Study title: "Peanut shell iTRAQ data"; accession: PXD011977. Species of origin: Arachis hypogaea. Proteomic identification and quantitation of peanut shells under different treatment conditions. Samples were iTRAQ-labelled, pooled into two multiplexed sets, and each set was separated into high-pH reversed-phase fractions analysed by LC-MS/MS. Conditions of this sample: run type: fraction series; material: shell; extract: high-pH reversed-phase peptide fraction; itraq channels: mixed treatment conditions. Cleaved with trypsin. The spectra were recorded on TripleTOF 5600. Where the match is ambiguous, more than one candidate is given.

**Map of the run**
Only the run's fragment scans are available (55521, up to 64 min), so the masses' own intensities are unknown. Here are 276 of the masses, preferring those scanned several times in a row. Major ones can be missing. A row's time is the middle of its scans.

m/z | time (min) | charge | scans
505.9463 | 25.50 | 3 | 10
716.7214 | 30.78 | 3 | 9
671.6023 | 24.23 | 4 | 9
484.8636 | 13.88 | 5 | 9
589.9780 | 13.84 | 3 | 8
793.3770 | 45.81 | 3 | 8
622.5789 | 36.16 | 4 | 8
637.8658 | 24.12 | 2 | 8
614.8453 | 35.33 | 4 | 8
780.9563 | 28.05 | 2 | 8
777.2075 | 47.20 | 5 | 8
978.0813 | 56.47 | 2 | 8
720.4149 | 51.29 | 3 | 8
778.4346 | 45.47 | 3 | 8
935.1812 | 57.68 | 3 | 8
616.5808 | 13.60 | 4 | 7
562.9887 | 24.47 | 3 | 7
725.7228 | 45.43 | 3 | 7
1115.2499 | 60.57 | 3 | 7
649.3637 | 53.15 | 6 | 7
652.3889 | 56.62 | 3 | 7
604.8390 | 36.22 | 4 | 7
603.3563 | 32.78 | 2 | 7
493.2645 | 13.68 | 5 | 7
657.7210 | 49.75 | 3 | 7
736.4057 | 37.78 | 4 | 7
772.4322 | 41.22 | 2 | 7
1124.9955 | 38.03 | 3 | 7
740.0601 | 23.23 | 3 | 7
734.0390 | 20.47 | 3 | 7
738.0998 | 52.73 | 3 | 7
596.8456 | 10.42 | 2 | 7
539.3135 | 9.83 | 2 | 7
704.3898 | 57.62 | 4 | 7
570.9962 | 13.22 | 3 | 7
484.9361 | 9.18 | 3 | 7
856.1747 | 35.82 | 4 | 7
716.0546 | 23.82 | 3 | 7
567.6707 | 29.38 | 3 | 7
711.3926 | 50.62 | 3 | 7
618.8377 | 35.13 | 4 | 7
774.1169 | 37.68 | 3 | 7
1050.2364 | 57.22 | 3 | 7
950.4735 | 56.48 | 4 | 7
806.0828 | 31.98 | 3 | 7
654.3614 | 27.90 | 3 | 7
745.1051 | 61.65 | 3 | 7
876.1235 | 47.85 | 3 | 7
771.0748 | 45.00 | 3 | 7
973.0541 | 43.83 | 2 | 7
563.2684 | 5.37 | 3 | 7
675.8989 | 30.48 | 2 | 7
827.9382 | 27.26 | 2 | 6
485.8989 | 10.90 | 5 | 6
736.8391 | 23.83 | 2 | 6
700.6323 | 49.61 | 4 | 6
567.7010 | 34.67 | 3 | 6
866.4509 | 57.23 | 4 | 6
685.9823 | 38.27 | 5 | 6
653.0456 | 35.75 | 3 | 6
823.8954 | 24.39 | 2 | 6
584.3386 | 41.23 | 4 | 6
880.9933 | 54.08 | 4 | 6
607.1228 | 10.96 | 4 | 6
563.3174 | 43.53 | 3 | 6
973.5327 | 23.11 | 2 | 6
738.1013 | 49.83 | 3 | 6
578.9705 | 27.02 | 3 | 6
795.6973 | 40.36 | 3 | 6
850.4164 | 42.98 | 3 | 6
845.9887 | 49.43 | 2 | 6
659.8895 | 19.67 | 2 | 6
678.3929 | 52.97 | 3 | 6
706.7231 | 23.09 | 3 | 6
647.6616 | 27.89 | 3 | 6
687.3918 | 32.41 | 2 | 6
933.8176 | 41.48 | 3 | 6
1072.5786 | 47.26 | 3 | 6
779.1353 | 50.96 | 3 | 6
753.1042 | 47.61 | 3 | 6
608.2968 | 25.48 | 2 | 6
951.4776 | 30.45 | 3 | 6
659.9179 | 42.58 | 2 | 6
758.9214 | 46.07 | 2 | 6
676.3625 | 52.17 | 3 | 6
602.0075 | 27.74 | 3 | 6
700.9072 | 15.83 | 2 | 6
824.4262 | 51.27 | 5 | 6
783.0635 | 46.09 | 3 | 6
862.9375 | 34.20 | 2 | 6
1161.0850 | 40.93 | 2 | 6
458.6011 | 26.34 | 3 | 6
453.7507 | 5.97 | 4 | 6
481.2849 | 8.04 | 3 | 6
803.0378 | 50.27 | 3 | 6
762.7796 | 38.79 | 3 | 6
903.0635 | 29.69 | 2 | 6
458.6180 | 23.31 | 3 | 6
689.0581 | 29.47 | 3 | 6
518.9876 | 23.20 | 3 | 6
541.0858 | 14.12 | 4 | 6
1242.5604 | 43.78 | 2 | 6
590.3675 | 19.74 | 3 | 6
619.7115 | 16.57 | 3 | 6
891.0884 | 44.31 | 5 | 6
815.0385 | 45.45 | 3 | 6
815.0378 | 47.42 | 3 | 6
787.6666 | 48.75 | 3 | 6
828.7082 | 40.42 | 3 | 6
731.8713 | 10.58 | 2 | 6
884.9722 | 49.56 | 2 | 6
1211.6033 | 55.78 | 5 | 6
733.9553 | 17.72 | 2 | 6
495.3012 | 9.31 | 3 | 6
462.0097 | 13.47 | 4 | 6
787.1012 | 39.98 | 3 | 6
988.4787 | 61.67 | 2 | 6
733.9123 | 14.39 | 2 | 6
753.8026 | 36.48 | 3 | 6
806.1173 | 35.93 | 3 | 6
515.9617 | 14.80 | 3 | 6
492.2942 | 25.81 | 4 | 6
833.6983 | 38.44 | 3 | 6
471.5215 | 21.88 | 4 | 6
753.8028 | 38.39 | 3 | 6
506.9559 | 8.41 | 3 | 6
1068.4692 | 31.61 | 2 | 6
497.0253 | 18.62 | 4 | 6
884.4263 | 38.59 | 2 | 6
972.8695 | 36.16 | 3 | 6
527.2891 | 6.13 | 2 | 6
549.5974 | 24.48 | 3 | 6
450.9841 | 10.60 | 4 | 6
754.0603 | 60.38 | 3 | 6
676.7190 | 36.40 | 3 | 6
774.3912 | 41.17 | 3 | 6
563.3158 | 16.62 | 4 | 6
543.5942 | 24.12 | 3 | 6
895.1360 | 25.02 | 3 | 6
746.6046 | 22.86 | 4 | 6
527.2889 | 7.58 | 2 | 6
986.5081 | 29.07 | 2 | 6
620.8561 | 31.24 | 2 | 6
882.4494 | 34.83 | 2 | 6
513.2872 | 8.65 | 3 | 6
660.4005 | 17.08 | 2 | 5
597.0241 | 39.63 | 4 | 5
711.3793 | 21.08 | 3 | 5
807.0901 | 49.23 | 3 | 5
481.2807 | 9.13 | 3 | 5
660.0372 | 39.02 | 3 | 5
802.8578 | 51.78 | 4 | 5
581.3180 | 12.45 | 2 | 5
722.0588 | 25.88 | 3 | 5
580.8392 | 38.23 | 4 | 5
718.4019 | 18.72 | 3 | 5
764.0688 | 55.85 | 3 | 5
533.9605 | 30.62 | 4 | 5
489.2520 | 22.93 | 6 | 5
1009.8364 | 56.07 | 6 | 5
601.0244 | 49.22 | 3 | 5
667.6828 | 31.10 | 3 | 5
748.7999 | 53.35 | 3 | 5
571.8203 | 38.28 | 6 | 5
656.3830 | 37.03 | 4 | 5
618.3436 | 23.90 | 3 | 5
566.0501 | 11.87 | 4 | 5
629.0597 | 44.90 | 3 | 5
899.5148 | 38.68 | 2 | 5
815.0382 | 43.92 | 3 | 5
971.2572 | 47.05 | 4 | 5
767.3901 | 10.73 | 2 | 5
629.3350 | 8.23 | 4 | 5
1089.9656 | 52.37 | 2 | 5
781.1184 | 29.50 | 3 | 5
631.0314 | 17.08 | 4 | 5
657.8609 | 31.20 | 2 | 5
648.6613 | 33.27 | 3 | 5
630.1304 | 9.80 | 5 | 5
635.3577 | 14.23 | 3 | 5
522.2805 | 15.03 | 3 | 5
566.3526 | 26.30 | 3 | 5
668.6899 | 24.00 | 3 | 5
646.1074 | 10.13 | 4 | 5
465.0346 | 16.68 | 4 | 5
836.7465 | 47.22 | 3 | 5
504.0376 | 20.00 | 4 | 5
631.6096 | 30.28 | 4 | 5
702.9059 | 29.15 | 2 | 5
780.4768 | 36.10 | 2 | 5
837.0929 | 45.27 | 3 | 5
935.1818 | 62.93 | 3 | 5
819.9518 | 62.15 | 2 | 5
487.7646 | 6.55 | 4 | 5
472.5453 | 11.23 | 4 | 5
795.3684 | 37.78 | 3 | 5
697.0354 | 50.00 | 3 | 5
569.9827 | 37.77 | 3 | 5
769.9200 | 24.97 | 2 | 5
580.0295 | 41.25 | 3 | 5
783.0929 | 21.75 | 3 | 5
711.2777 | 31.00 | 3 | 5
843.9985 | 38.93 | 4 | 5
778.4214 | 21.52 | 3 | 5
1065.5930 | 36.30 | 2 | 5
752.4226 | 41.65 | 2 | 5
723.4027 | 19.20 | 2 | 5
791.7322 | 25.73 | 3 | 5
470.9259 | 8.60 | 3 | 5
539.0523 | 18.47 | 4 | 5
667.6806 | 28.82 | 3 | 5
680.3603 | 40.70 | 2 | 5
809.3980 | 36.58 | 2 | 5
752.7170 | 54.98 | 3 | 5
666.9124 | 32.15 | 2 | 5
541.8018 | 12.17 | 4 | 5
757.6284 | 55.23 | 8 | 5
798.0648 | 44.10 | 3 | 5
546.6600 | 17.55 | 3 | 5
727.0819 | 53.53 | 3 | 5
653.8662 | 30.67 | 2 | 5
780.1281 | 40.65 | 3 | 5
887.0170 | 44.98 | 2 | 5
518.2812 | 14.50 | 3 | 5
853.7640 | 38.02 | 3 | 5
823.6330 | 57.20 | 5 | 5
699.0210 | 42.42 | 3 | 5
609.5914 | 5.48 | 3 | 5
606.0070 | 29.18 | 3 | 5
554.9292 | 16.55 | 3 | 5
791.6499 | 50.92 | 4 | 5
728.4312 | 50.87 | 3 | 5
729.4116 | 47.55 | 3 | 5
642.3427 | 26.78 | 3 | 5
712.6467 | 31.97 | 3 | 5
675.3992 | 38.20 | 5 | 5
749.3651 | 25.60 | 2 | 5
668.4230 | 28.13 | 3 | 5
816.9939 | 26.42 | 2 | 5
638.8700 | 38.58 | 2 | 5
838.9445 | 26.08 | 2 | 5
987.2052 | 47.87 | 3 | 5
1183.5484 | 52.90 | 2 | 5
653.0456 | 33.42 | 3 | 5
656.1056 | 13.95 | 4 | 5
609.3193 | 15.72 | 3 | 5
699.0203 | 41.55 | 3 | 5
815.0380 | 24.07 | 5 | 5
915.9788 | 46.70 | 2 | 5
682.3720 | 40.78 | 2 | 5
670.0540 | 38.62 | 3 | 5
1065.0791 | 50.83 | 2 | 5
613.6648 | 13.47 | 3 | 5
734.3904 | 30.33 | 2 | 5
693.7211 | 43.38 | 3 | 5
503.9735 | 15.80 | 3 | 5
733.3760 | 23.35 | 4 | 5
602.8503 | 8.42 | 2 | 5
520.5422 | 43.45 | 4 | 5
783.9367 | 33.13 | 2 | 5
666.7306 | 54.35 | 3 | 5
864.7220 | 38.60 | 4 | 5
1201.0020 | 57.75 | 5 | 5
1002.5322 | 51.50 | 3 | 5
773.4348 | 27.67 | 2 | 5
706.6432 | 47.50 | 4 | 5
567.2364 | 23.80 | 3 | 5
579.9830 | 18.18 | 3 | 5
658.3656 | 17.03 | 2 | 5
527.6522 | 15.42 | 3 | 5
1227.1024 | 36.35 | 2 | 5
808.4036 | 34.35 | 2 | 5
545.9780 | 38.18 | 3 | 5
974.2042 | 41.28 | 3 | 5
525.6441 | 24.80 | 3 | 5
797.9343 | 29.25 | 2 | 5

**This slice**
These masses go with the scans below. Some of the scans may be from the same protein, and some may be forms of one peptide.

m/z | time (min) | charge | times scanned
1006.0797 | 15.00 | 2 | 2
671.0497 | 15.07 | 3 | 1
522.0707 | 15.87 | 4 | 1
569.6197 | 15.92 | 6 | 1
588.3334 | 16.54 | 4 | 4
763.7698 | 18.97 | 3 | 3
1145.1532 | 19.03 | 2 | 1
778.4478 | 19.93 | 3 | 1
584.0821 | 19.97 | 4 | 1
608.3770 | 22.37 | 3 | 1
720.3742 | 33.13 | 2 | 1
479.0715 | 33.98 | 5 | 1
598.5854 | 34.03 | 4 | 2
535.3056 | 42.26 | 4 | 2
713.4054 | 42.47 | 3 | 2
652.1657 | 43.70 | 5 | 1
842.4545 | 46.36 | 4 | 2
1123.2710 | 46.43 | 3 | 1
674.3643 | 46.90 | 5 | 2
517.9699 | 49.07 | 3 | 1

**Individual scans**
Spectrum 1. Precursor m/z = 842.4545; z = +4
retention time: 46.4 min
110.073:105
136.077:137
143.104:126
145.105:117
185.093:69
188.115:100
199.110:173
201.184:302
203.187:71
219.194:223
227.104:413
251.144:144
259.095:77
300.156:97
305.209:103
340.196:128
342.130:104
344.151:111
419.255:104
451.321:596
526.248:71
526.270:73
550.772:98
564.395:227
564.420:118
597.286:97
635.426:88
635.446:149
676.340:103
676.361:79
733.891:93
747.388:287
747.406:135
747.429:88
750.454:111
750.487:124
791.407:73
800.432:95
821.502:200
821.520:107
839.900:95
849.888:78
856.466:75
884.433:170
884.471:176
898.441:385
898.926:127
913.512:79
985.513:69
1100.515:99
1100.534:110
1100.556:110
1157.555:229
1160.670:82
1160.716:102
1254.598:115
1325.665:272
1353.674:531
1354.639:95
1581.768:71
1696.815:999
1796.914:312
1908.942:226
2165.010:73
Candidates:
* [iTRAQ8plex]-NQEAHTNGPVLDDVLLADPEIADAIK[iTRAQ8plex]: 0.90
Source protein: glutamate synthase (ferredoxin) (Ahy_B06g080360, A0A444YHX7)
Ion assignments:
451.321 y1
747.388 b4
564.395 y2
821.502 y5
635.446 y3
750.454 y4
110.073 H immonium
419.255 b1
342.130 internal DPE
300.156 internal LAD
597.286 internal PEIADA
839.900 b13-NH3++
1160.670 y8
676.361 b3
526.248 internal PEIAD
985.513 b6

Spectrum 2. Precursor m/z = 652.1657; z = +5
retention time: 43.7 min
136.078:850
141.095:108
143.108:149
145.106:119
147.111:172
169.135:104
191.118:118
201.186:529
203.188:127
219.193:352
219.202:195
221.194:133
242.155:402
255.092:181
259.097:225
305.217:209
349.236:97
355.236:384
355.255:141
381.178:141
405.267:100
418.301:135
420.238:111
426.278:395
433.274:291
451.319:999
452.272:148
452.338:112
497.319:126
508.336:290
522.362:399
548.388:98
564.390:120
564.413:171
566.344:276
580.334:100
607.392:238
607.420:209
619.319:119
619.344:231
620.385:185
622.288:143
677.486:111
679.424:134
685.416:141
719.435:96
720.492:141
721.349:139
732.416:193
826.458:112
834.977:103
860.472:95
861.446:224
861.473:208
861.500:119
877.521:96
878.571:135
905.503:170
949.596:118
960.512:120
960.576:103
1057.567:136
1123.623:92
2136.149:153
Candidates:
* [iTRAQ8plex]-QEGLEVLGWRPVPVNSSVVGYYAK[iTRAQ8plex] via the M+1 peak: 0.60
* [iTRAQ8plex]-QEGLEVLGWRPVPVN[Deamidated]SSVVGYYAK[iTRAQ8plex]: 0.30
Deamidation and a 13C precursor both add about 1 Da.
Source protein: glutamate synthase (ferredoxin) (Ahy_B06g080360, A0A444YHX7)
Ion assignments, taking the likeliest candidate:
451.319 y1
136.078 Y immonium
522.362 y2
433.274 b1
619.344 b3
861.473 b5
732.416 b4
905.503 y5
2136.149 b17-NH3
685.416 y3
960.512 b6
826.458 b12-NH3++
834.977 b12++

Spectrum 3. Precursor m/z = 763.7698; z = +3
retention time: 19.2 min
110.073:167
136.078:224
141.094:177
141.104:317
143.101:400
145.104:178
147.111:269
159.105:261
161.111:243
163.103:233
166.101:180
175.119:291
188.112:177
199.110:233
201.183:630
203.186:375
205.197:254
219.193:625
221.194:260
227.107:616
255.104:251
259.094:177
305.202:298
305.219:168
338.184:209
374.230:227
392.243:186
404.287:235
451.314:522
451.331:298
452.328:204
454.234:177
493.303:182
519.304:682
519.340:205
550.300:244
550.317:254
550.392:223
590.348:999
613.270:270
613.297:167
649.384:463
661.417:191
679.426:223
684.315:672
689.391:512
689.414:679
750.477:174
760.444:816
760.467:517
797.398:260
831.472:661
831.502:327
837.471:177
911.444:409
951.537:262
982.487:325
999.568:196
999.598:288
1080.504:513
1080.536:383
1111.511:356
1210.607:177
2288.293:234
Candidates:
* [iTRAQ8plex]-VDAVAAPAPEINSAEVK[iTRAQ8plex]: 0.99
Source protein: Rhodanese domain-containing protein (Ahy_B06g081447, A0A444YL53)
Ion assignments:
590.348 b3
760.444 b5
519.304 b2
689.414 b4
451.314 y1
831.502 b6
951.537 y6
404.287 b1
550.392 y2
679.426 y3
999.568 b8
661.417 y3-H2O
750.477 y4

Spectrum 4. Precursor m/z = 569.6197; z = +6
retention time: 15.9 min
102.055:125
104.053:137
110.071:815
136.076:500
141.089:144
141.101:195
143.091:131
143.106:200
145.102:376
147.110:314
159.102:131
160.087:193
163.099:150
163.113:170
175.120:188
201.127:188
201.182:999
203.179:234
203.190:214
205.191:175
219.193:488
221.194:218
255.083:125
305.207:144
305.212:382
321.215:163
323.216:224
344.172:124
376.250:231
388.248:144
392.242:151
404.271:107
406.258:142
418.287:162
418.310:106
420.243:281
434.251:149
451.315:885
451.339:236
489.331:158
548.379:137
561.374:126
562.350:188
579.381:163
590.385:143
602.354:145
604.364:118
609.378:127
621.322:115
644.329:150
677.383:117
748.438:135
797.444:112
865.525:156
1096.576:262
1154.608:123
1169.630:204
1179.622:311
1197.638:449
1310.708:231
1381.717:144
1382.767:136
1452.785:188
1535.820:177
Candidates:
* [iTRAQ8plex]-SHDRPAQTLAATNMNDEDLTESMQK[iTRAQ8plex] via the M+1 peak: 0.70
* [iTRAQ8plex]-SHDRPAQTLAATNMN[Deamidated]DEDLTESMQK[iTRAQ8plex]: 0.10
* [iTRAQ8plex]-SHDRPAQTLAATN[Deamidated]MNDEDLTESMQK[iTRAQ8plex]: 0.10
Deamidation and a 13C precursor both add about 1 Da.
Source protein: 5'-nucleotidase domain-containing protein (Ahy_A01g000554, A0A445EKR7)
Ion assignments, taking the likeliest candidate:
451.315 y1
110.071 H immonium
1197.638 b8
305.212 tag ion
1179.622 b8-H2O
1096.576 b7
1310.708 b9
1169.630 a8
1452.785 b11
562.350 y2-NH3
1535.820 b12-H2O
579.381 y2
392.242 b1
644.329 b3
104.053 M immonium
102.055 E immonium
797.444 y4

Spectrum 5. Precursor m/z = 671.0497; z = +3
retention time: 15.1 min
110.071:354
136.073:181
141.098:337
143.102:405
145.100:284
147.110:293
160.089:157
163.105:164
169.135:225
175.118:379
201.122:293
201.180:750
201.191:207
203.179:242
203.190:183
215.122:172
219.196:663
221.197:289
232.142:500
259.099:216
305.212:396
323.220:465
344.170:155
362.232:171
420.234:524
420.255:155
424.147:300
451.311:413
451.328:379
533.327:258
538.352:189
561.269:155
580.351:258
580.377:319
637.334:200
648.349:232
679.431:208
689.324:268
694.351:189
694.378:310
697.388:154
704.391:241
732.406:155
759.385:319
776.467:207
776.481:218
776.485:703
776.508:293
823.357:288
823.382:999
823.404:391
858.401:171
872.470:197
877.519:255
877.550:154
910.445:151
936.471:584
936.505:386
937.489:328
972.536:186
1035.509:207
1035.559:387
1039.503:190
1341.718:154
Candidates:
* [iTRAQ8plex]-GM[Oxidation]AGGELVVTPVEK[iTRAQ8plex]: 0.99
Source protein: glutamate synthase (ferredoxin) (Ahy_B06g080360, A0A444YHX7)
Ion assignments:
823.382 b6
936.471 b7
451.311 y1
305.212 tag ion
1035.559 b8
759.385 b6-CH4SO
580.351 y2
877.519 y5
776.481 y4
679.431 y3
637.334 b4
872.470 b7-CH4SO
694.351 b5
362.232 b1

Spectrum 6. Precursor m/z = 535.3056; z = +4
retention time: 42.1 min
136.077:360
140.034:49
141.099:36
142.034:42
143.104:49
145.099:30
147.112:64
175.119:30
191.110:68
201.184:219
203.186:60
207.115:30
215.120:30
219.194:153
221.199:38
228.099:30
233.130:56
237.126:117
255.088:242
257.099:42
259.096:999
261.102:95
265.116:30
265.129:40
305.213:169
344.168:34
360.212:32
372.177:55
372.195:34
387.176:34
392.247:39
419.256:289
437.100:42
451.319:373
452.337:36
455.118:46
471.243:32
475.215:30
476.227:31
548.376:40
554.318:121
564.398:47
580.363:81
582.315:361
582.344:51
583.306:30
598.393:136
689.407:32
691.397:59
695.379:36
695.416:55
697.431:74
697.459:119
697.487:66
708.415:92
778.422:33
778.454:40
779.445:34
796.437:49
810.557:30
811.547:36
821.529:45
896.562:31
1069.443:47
Candidates:
* [iTRAQ8plex]-NYITYASSLLQEK[iTRAQ8plex]: 0.99
Source protein: DNA/RNA-binding protein Alba-like domain-containing protein (Ahy_B04g072291, A0A444ZMX2)
Ion assignments:
451.319 y1
582.315 b2
136.077 Y immonium
419.256 b1
305.213 tag ion
554.318 a2
708.415 y3
580.363 y2
691.397 y3-NH3
695.416 b3
796.437 b4
778.454 b4-H2O

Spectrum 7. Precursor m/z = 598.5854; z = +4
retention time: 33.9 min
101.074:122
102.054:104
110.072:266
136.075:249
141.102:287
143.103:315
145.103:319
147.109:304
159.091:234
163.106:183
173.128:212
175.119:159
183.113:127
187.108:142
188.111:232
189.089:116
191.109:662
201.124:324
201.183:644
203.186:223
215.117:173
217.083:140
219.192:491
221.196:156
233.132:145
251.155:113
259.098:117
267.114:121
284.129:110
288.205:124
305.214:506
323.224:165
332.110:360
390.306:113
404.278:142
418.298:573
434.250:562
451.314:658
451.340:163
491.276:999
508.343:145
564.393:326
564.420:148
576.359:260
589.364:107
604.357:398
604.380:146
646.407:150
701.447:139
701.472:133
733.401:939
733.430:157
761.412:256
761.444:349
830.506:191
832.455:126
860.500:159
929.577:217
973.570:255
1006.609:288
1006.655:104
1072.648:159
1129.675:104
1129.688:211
Candidates:
* [iTRAQ8plex]-EGLEVTDDVSIVEHLK[iTRAQ8plex]: 0.99
Source protein: 2-C-methyl-D-erythritol 4-phosphate cytidylyltransferase, chloroplastic (Ahy_B01g056256, A0A445AYE6)
Ion assignments:
491.276 b2
733.401 b4
451.314 y1
434.250 b1
305.214 tag ion
604.357 b3
332.110 internal TDD
564.393 y2
110.072 H immonium
576.359 a3
929.577 y5
1129.688 y7
830.506 y4
701.472 y3
832.455 b5
102.054 E immonium

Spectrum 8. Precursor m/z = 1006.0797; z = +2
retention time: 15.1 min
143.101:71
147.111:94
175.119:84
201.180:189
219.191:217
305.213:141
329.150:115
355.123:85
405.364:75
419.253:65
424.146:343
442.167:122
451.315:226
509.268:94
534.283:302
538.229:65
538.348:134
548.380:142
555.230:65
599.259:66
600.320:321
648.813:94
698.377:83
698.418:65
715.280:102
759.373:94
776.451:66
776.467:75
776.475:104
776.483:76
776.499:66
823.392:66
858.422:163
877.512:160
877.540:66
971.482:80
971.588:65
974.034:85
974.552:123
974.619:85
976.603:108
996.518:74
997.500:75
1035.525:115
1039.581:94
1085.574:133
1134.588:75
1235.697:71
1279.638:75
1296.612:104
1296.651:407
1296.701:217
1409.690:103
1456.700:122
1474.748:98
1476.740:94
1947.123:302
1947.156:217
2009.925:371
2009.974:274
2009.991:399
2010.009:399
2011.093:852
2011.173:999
Same neutral mass as scan 5, at another charge and at about the same time. Recurring here: scan 5's b6, y1 and y4.
Candidates:
* [iTRAQ8plex]-GM[Oxidation]AGGELVVTPVEK[iTRAQ8plex]: 0.90
Source protein: glutamate synthase (ferredoxin) (Ahy_B06g080360, A0A444YHX7)
Ion assignments:
451.315 y1
305.213 tag ion
1035.525 b8
976.603 y6
509.268 b2
776.483 y4
877.540 y5
823.392 b6

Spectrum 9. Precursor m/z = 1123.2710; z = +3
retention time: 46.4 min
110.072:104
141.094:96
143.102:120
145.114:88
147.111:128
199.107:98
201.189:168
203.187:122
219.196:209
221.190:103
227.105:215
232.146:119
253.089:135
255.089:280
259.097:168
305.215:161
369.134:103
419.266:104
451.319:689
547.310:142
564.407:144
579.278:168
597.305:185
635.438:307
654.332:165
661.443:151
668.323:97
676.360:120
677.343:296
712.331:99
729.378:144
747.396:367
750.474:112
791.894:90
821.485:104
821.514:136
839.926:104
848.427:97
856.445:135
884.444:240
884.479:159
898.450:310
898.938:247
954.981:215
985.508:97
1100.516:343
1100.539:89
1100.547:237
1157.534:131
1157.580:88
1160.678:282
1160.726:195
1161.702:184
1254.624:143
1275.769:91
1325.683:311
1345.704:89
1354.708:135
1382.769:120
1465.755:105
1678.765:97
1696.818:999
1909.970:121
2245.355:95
Compared with scan 1, the neutral mass is about 1.00 Da heavier. Recurring here: scan 1's b3, b4, b6, y1, y2, y3, y5 and y8.
Candidates:
* [iTRAQ8plex]-NQEAHTN[Deamidated]GPVLDDVLLADPEIADAIK[iTRAQ8plex]: 0.99
Source protein: glutamate synthase (ferredoxin) (Ahy_B06g080360, A0A444YHX7)
Ion assignments:
1696.818 b13
451.319 y1
747.396 b4
1100.516 b7
898.450 b14++
635.438 y3
677.343 b10++
1160.678 y8
884.444 b5
227.105 internal PE
954.981 b15++
579.278 b8++
305.215 tag ion
729.378 b4-H2O
564.407 y2
1254.624 b9
547.310 b2
821.514 y5
1157.534 b8
676.360 b3
750.474 y4
110.072 H immonium
199.107 internal PE-CO
1678.765 b13-H2O
985.508 b6
668.323 b10-H2O++

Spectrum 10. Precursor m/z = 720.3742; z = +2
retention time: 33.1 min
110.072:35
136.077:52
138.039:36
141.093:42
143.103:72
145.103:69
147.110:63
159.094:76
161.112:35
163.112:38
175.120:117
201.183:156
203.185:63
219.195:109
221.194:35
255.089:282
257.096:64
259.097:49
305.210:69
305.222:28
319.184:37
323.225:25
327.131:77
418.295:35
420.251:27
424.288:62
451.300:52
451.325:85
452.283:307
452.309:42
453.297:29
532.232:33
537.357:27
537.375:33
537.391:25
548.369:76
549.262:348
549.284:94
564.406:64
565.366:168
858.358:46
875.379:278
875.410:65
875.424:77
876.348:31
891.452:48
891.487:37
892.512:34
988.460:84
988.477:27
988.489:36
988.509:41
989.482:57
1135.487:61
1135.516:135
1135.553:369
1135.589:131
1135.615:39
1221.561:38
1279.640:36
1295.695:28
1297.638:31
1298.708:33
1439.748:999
Candidates:
* [iTRAQ8plex]-FLPNDMGWR: 0.99
Source protein: 5'-nucleotidase domain-containing protein (Ahy_A01g000554, A0A445EKR7)
Ion assignments:
1439.748 p
549.262 y4
452.283 b1
875.379 y7
565.366 b2
175.120 y1
988.460 y8
327.131 internal PND
159.094 W immonium
424.288 a1
858.358 y7-NH3
891.487 b5
537.375 a2
532.232 y4-NH3

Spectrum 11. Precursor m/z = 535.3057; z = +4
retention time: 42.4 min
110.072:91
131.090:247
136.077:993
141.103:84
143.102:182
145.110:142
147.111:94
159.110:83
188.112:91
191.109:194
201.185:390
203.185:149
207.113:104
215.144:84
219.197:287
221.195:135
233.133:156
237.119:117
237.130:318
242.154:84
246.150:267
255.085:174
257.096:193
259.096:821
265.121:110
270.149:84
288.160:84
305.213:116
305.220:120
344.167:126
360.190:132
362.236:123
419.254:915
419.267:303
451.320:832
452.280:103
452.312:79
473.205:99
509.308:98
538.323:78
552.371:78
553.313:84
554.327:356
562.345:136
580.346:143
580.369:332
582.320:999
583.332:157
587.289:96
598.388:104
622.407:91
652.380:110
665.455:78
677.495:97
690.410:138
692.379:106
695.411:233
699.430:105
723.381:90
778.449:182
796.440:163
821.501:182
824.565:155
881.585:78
Same precursor as scan 6 and at about the same time. Recurring here: that scan's b1, b2, b3, b4, y1 and y2.
Candidates:
* [iTRAQ8plex]-NYITYASSLLQEK[iTRAQ8plex]: 0.99
Source protein: DNA/RNA-binding protein Alba-like domain-containing protein (Ahy_B04g072291, A0A444ZMX2)
Ion assignments:
582.320 b2
136.077 Y immonium
419.254 b1
451.320 y1
554.327 a2
580.369 y2
695.411 b3
821.501 y4
778.449 b4-H2O
796.440 b4
690.410 y3-H2O
562.345 y2-H2O
305.213 tag ion
265.121 internal TY

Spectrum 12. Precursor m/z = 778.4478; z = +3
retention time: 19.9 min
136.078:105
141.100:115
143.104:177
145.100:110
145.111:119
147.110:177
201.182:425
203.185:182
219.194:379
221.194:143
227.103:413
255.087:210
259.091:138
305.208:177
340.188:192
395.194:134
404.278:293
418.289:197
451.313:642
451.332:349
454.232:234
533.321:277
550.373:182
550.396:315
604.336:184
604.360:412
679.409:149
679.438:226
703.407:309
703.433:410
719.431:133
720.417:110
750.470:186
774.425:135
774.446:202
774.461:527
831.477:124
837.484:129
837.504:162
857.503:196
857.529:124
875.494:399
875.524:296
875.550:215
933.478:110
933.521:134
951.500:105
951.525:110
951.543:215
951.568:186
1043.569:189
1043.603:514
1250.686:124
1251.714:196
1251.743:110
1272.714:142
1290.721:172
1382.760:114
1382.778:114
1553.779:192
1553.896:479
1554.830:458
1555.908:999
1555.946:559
Candidates:
* [iTRAQ8plex]-VEAVATPAPEINSAEVK[iTRAQ8plex]: 0.99
Source protein: Rhodanese domain-containing protein (Ahy_B06g081447, A0A444YL53)
Ion assignments:
451.313 y1
774.461 b5
1043.603 b8
604.360 b3
703.433 b4
550.396 y2
875.524 b6
404.278 b1
533.321 b2
454.232 internal PEIN
679.438 y3
951.543 y6
857.503 b6-H2O
1251.714 b10-H2O
340.188 internal PEI
750.470 y4
1290.721 y9
837.504 y5
1272.714 y9-H2O
933.521 y6-H2O
395.194 internal PAPE
1382.778 b11

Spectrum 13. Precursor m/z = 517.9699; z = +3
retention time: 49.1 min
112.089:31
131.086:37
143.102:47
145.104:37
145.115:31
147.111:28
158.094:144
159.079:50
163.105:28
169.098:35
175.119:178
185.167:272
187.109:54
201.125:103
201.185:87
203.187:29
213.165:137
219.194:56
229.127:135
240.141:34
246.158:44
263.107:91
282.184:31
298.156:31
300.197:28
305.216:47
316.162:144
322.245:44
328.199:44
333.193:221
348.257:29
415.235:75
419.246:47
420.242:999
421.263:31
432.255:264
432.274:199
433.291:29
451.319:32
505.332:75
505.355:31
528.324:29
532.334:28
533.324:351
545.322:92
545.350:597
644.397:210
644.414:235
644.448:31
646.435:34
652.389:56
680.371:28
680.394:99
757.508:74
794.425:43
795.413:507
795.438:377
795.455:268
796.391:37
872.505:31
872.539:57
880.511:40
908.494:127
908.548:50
Candidates:
* [iTRAQ8plex]-DLFDIVIVSAR: 0.90
Source protein: 5'-nucleotidase domain-containing protein (Ahy_A01g000554, A0A445EKR7)
Ion assignments:
420.242 b1
545.350 y5
795.413 b4
533.324 b2
432.255 y4
644.414 y6
333.193 y3
175.119 y1
158.094 y1-NH3
316.162 y3-NH3
229.127 y2-NH3
908.494 b5
680.394 b3
505.332 a2
415.235 y4-NH3
757.508 y7
652.389 a3
187.109 internal VS
305.216 tag ion
246.158 y2
880.511 a5
169.098 internal VS-H2O
872.505 y8
528.324 y5-NH3

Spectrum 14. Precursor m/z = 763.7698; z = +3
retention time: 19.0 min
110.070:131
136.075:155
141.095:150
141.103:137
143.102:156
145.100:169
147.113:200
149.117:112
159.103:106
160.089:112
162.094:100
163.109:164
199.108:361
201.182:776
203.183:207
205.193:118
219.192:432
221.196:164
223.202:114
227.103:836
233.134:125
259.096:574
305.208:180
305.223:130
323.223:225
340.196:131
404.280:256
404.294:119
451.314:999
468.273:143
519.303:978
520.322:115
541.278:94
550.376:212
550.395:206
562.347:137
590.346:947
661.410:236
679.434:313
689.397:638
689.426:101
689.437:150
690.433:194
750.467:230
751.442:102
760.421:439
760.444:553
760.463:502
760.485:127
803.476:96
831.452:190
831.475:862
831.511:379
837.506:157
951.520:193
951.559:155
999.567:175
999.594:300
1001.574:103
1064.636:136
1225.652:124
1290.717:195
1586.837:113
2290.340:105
The same precursor as scan 3 and at about the same time. Shared peaks include scan 3's b3, b4, b5, b8, y1, y2, y3 and y4.
Candidates:
* [iTRAQ8plex]-VDAVAAPAPEINSAEVK[iTRAQ8plex]: 0.99
Source protein: Rhodanese domain-containing protein (Ahy_B06g081447, A0A444YL53)
Ion assignments:
451.314 y1
519.303 b2
590.346 b3
831.475 b6
760.444 b5
679.434 y3
404.280 b1
661.410 y3-H2O
750.467 y4
550.395 y2
1290.717 y9
999.567 b8
837.506 y5
951.559 y6
562.347 a3
1064.636 y7
1225.652 b10
689.426 b4

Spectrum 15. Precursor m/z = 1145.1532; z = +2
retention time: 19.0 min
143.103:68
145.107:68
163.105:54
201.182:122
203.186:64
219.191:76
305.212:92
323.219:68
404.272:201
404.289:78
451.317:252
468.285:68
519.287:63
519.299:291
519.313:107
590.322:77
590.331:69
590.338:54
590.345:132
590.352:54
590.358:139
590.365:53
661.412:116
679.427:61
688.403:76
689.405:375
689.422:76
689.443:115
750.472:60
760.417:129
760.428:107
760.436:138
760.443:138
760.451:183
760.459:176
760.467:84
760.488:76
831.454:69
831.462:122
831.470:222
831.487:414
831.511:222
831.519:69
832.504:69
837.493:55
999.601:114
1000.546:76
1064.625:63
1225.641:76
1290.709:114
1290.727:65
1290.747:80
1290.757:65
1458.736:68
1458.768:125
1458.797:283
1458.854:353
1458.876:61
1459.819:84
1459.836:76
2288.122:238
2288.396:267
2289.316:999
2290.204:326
Same neutral mass as scan 3, in a different charge state and at about the same time. Recurring here: that scan's b2, b3, b4, b5, b6, y1, y3 and y4.
Candidates:
* [iTRAQ8plex]-VDAVAAPAPEINSAEVK[iTRAQ8plex]: 0.99
Source protein: Rhodanese domain-containing protein (Ahy_B06g081447, A0A444YL53)
Ion assignments:
831.487 b6
689.405 b4
1458.797 y11
451.317 y1
760.451 b5
590.345 b3
661.412 y3-H2O
519.313 b2
305.212 tag ion
1290.727 y9
1064.625 y7
679.427 y3
750.472 y4
837.493 y5

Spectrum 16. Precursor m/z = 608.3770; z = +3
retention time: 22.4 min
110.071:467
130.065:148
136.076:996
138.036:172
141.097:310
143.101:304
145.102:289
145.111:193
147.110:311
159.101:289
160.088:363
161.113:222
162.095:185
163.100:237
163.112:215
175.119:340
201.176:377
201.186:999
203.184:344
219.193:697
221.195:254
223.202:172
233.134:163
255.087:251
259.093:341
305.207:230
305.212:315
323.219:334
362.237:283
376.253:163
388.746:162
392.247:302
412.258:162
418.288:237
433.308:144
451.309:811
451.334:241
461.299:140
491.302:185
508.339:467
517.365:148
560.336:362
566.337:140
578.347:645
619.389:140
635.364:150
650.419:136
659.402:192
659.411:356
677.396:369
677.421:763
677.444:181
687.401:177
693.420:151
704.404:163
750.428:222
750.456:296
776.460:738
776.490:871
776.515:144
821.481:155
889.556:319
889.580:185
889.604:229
Candidates:
* [iTRAQ8plex]-SVSVVLLAGGQGK[iTRAQ8plex]: 0.99
Source protein: 2-C-methyl-D-erythritol 4-phosphate cytidylyltransferase, chloroplastic (Ahy_B01g056256, A0A445AYE6)
Ion assignments:
776.490 b5
677.421 b4
578.347 b3
508.339 y2
560.336 b3-H2O
889.556 b6
305.212 tag ion
392.247 b1
750.428 y5
659.402 b4-H2O
821.481 y6
693.420 y4
433.308 y1-H2O

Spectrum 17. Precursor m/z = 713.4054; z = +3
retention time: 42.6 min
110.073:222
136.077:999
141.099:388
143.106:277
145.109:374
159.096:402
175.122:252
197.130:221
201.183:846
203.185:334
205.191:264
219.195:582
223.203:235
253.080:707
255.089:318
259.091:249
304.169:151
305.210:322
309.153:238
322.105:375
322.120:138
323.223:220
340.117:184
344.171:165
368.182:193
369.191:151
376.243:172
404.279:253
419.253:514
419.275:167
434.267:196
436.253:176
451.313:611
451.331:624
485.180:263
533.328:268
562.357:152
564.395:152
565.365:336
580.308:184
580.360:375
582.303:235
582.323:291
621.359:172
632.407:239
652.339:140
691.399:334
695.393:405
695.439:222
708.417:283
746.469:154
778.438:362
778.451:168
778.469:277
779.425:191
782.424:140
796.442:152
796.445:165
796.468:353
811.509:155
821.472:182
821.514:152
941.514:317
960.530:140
Same neutral mass as scan 11, at another charge and at about the same time. Shared peaks include scan 11's b1, b2, b4, y1, y2 and y4.
Candidates:
* [iTRAQ8plex]-NYITYASSLLQEK[iTRAQ8plex]: 0.99
Source protein: DNA/RNA-binding protein Alba-like domain-containing protein (Ahy_B04g072291, A0A444ZMX2)
Ion assignments:
136.077 Y immonium
451.313 y1
419.253 b1
695.393 b3
580.360 y2
778.438 b4-H2O
691.399 y3-NH3
305.210 tag ion
941.514 b5-H2O
582.323 b2
708.417 y3
779.425 b4-NH3
796.445 b4
821.514 y4
562.357 y2-H2O

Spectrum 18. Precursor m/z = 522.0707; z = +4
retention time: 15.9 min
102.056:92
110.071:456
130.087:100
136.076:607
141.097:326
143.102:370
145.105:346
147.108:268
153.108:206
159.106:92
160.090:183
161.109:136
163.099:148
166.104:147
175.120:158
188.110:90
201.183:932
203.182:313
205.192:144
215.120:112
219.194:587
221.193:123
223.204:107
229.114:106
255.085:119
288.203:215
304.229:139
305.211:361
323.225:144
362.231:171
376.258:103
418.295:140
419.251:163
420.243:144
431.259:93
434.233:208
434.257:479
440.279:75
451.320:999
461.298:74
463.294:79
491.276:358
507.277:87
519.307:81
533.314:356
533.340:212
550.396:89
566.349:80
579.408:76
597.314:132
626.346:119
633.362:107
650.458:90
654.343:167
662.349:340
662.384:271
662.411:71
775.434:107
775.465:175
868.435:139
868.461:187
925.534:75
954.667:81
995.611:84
Candidates:
* [iTRAQ8plex]-EVELLNEAK[iTRAQ8plex]K[iTRAQ8plex]: 0.95
Source protein: glutamate synthase (ferredoxin) (Ahy_B06g080360, A0A444YHX7)
Ion assignments:
451.320 y1
434.257 b1
533.314 b2
533.340 y4-H2O++
775.465 b4
102.056 E immonium
954.667 y3

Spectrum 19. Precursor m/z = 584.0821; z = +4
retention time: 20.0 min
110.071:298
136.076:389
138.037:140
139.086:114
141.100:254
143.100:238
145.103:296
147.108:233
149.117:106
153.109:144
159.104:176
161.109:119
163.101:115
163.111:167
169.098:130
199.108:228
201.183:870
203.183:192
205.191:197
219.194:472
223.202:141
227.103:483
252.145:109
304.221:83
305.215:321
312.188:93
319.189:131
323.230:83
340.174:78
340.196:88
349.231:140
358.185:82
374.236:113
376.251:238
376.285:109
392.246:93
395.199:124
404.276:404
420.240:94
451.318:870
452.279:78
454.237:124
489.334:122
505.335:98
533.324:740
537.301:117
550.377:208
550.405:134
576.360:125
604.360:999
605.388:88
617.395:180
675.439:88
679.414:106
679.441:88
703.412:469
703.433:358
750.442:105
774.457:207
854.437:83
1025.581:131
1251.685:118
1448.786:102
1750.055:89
Same neutral mass as scan 12, at another charge and at about the same time. Shared peaks include scan 12's b1, b2, b3, b4, b5, y1 and y3.
Candidates:
* [iTRAQ8plex]-VEAVATPAPEINSAEVK[iTRAQ8plex]: 0.99
Source protein: Rhodanese domain-containing protein (Ahy_B06g081447, A0A444YL53)
Ion assignments:
604.360 b3
451.318 y1
533.324 b2
404.276 b1
703.433 b4
305.215 tag ion
550.377 y2
774.457 b5
1025.581 b8-H2O
576.360 a3
1251.685 b10-H2O
376.285 a1
505.335 a2
679.441 y3

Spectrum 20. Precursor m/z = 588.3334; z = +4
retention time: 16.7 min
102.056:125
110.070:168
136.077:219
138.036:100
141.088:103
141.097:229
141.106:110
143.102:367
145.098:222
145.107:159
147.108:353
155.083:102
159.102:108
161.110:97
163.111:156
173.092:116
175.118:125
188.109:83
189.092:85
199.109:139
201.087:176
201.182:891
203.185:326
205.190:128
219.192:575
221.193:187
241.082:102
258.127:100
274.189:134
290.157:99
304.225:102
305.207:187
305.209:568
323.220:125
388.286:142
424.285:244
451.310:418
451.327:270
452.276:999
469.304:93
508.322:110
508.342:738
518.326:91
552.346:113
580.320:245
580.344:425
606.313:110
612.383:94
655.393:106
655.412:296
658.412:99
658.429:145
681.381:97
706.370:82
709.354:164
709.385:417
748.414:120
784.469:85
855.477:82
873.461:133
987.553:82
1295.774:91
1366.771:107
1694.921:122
Candidates:
* [iTRAQ8plex]-FQEPGK[iTRAQ8plex]AEAEFGK[iTRAQ8plex]: 0.99
Source protein: soluble epoxide hydrolase (Ahy_B06g081002, A0A444YJP7)
Ion assignments:
452.276 b1
508.342 y2
305.209 tag ion
580.344 b2
451.310 y1
709.385 b3
655.412 y3
424.285 a1
102.056 E immonium
748.414 b8++
552.346 a2
1366.771 b7
658.412 internal PGK[iTRAQ8plex]A
681.381 a3
1295.774 b6
855.477 y5

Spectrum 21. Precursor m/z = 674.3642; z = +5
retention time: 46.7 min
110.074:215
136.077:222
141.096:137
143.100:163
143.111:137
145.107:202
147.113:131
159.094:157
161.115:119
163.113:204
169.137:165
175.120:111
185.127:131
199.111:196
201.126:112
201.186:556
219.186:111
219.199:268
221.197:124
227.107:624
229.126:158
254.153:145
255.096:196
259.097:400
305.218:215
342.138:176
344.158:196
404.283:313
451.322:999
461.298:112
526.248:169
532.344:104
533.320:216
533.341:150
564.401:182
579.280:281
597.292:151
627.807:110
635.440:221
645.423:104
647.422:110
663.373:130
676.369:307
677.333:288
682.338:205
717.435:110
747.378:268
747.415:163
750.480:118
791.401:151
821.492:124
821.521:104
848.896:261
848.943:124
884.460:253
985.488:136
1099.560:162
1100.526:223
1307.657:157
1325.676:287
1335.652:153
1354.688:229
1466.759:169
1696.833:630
The same neutral mass as scan 9, in a different charge state and at about the same time. The peaks in common include that scan's b7, b8++, b10++, b13, y1, y2, y3 and y4.
Candidates:
* [iTRAQ8plex]-NQEAHTN[Deamidated]GPVLDDVLLADPEIADAIK[iTRAQ8plex]: 0.95
Source protein: glutamate synthase (ferredoxin) (Ahy_B06g080360, A0A444YHX7)
Ion assignments:
451.322 y1
1696.833 b13
676.369 b3
677.333 b10++
579.280 b8++
848.896 b13++
884.460 b5
1100.526 b7
635.440 y3
110.074 H immonium
564.401 y2
1466.759 b11
1335.652 b10-H2O
791.401 b12++
597.292 internal PEIADA
254.153 internal GPV
985.488 b6
821.492 y5
750.480 y4
627.807 b9++

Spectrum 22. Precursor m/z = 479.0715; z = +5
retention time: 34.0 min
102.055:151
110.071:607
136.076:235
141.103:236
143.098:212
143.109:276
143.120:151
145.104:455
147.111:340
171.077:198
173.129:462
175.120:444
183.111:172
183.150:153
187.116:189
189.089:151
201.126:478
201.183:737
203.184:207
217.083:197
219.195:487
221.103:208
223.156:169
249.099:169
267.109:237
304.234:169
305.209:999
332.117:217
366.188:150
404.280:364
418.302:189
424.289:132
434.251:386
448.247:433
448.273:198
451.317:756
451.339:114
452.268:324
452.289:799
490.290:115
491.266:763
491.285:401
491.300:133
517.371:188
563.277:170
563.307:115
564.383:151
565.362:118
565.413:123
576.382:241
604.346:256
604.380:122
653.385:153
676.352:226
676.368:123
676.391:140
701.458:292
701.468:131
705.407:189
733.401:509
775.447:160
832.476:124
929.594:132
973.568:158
The same neutral mass as scan 7, in a different charge state and at about the same time. Recurring here: scan 7's b1, b2, b4, y1 and y3.
Candidates:
* [iTRAQ8plex]-EGLEVTDDVSIVEHLK[iTRAQ8plex]: 0.90
Source protein: 2-C-methyl-D-erythritol 4-phosphate cytidylyltransferase, chloroplastic (Ahy_B01g056256, A0A445AYE6)
Ion assignments:
305.209 tag ion
451.317 y1
110.071 H immonium
733.401 b4
491.285 b2
434.251 b1
701.458 y3
705.407 a4
102.055 E immonium
832.476 b5

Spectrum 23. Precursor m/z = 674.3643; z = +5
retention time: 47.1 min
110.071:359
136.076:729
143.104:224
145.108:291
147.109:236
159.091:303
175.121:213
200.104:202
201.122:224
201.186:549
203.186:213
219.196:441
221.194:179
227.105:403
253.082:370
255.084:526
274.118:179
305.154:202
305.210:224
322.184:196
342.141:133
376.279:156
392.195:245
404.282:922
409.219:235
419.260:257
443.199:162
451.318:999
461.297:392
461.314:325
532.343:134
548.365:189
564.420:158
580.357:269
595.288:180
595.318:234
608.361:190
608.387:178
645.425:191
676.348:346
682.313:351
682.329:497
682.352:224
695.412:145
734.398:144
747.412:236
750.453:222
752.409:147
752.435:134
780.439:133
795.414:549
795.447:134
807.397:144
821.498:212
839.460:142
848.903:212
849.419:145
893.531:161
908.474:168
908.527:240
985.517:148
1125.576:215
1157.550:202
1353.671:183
Same precursor as scan 21 and at about the same time. Recurring here: scan 21's b13++, y1 and y5.
Candidates:
* [iTRAQ8plex]-NQEAHTN[Deamidated]GPVLDDVLLADPEIADAIK[iTRAQ8plex]: 0.65
Source protein: glutamate synthase (ferredoxin) (Ahy_B06g080360, A0A444YHX7), if the peptide is right
Ion assignments:
451.318 y1
110.071 H immonium
676.348 b3
419.260 b1
305.210 tag ion
750.453 y4
848.903 b13++
821.498 y5
1157.550 b8
1353.671 b10
985.517 b6

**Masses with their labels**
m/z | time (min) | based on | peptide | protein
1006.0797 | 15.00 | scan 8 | [iTRAQ8plex]-GM[Oxidation]AGGELVVTPVEK[iTRAQ8plex] | glutamate synthase (ferredoxin) (A0A444YHX7)
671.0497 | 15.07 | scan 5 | [iTRAQ8plex]-GM[Oxidation]AGGELVVTPVEK[iTRAQ8plex] | glutamate synthase (ferredoxin) (A0A444YHX7)
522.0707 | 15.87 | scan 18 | [iTRAQ8plex]-EVELLNEAK[iTRAQ8plex]K[iTRAQ8plex] | glutamate synthase (ferredoxin) (A0A444YHX7)
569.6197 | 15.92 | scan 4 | [iTRAQ8plex]-SHDRPAQTLAATNMNDEDLTESMQK[iTRAQ8plex] via the M+1 peak (uncertain) | 5'-nucleotidase domain-containing protein (A0A445EKR7)
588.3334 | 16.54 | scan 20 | [iTRAQ8plex]-FQEPGK[iTRAQ8plex]AEAEFGK[iTRAQ8plex] | soluble epoxide hydrolase (A0A444YJP7)
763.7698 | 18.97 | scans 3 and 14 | [iTRAQ8plex]-VDAVAAPAPEINSAEVK[iTRAQ8plex] | Rhodanese domain-containing protein (A0A444YL53)
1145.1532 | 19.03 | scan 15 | [iTRAQ8plex]-VDAVAAPAPEINSAEVK[iTRAQ8plex] | Rhodanese domain-containing protein (A0A444YL53)
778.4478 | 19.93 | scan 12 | [iTRAQ8plex]-VEAVATPAPEINSAEVK[iTRAQ8plex] | Rhodanese domain-containing protein (A0A444YL53)
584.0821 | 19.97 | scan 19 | [iTRAQ8plex]-VEAVATPAPEINSAEVK[iTRAQ8plex] | Rhodanese domain-containing protein (A0A444YL53)
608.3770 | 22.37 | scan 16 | [iTRAQ8plex]-SVSVVLLAGGQGK[iTRAQ8plex] | 2-C-methyl-D-erythritol 4-phosphate cytidylyltransferase, chloroplastic (A0A445AYE6)
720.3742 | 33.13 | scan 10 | [iTRAQ8plex]-FLPNDMGWR | 5'-nucleotidase domain-containing protein (A0A445EKR7)
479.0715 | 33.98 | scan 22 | [iTRAQ8plex]-EGLEVTDDVSIVEHLK[iTRAQ8plex] | 2-C-methyl-D-erythritol 4-phosphate cytidylyltransferase, chloroplastic (A0A445AYE6)
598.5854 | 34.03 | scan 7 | [iTRAQ8plex]-EGLEVTDDVSIVEHLK[iTRAQ8plex] | 2-C-methyl-D-erythritol 4-phosphate cytidylyltransferase, chloroplastic (A0A445AYE6)
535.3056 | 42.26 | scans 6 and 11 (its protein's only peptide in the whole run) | [iTRAQ8plex]-NYITYASSLLQEK[iTRAQ8plex] | DNA/RNA-binding protein Alba-like domain-containing protein (A0A444ZMX2) (rests on one peptide)
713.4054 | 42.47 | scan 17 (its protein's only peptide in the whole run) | [iTRAQ8plex]-NYITYASSLLQEK[iTRAQ8plex] | DNA/RNA-binding protein Alba-like domain-containing protein (A0A444ZMX2) (rests on one peptide)
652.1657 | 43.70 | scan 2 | [iTRAQ8plex]-QEGLEVLGWRPVPVNSSVVGYYAK[iTRAQ8plex] via the M+1 peak (uncertain) | glutamate synthase (ferredoxin) (A0A444YHX7)
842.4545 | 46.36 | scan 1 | [iTRAQ8plex]-NQEAHTNGPVLDDVLLADPEIADAIK[iTRAQ8plex] | glutamate synthase (ferredoxin) (A0A444YHX7)
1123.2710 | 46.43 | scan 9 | [iTRAQ8plex]-NQEAHTN[Deamidated]GPVLDDVLLADPEIADAIK[iTRAQ8plex] | glutamate synthase (ferredoxin) (A0A444YHX7)
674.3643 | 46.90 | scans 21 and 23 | [iTRAQ8plex]-NQEAHTN[Deamidated]GPVLDDVLLADPEIADAIK[iTRAQ8plex] | glutamate synthase (ferredoxin) (A0A444YHX7)
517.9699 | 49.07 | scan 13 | [iTRAQ8plex]-DLFDIVIVSAR | 5'-nucleotidase domain-containing protein (A0A445EKR7)

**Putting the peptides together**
- Scans 1, 2, 5, 8, 9, 18 and 21: 4 peptides of glutamate synthase (ferredoxin) (Ahy_B06g080360, A0A444YHX7). These scans cover residues 190-199, 207-230, 1374-1399 and 1473-1486 of its 1661 residues. Scan 23 may belong here too.
- Scans 3, 12, 14, 15 and 19: 2 peptides of Rhodanese domain-containing protein (Ahy_B06g081447, A0A444YL53). These scans cover residues 397-413 and 462-478 of its 509 residues.
- Scans 4, 10 and 13: 3 peptides of 5'-nucleotidase domain-containing protein (Ahy_A01g000554, A0A445EKR7). These scans cover residues 372-391 and 514-538 of its 627 residues.
- Scans 7, 16 and 22: 2 peptides of 2-C-methyl-D-erythritol 4-phosphate cytidylyltransferase, chloroplastic (Ahy_B01g056256, A0A445AYE6). These scans cover residues 93-105 and 296-311 of its 348 residues.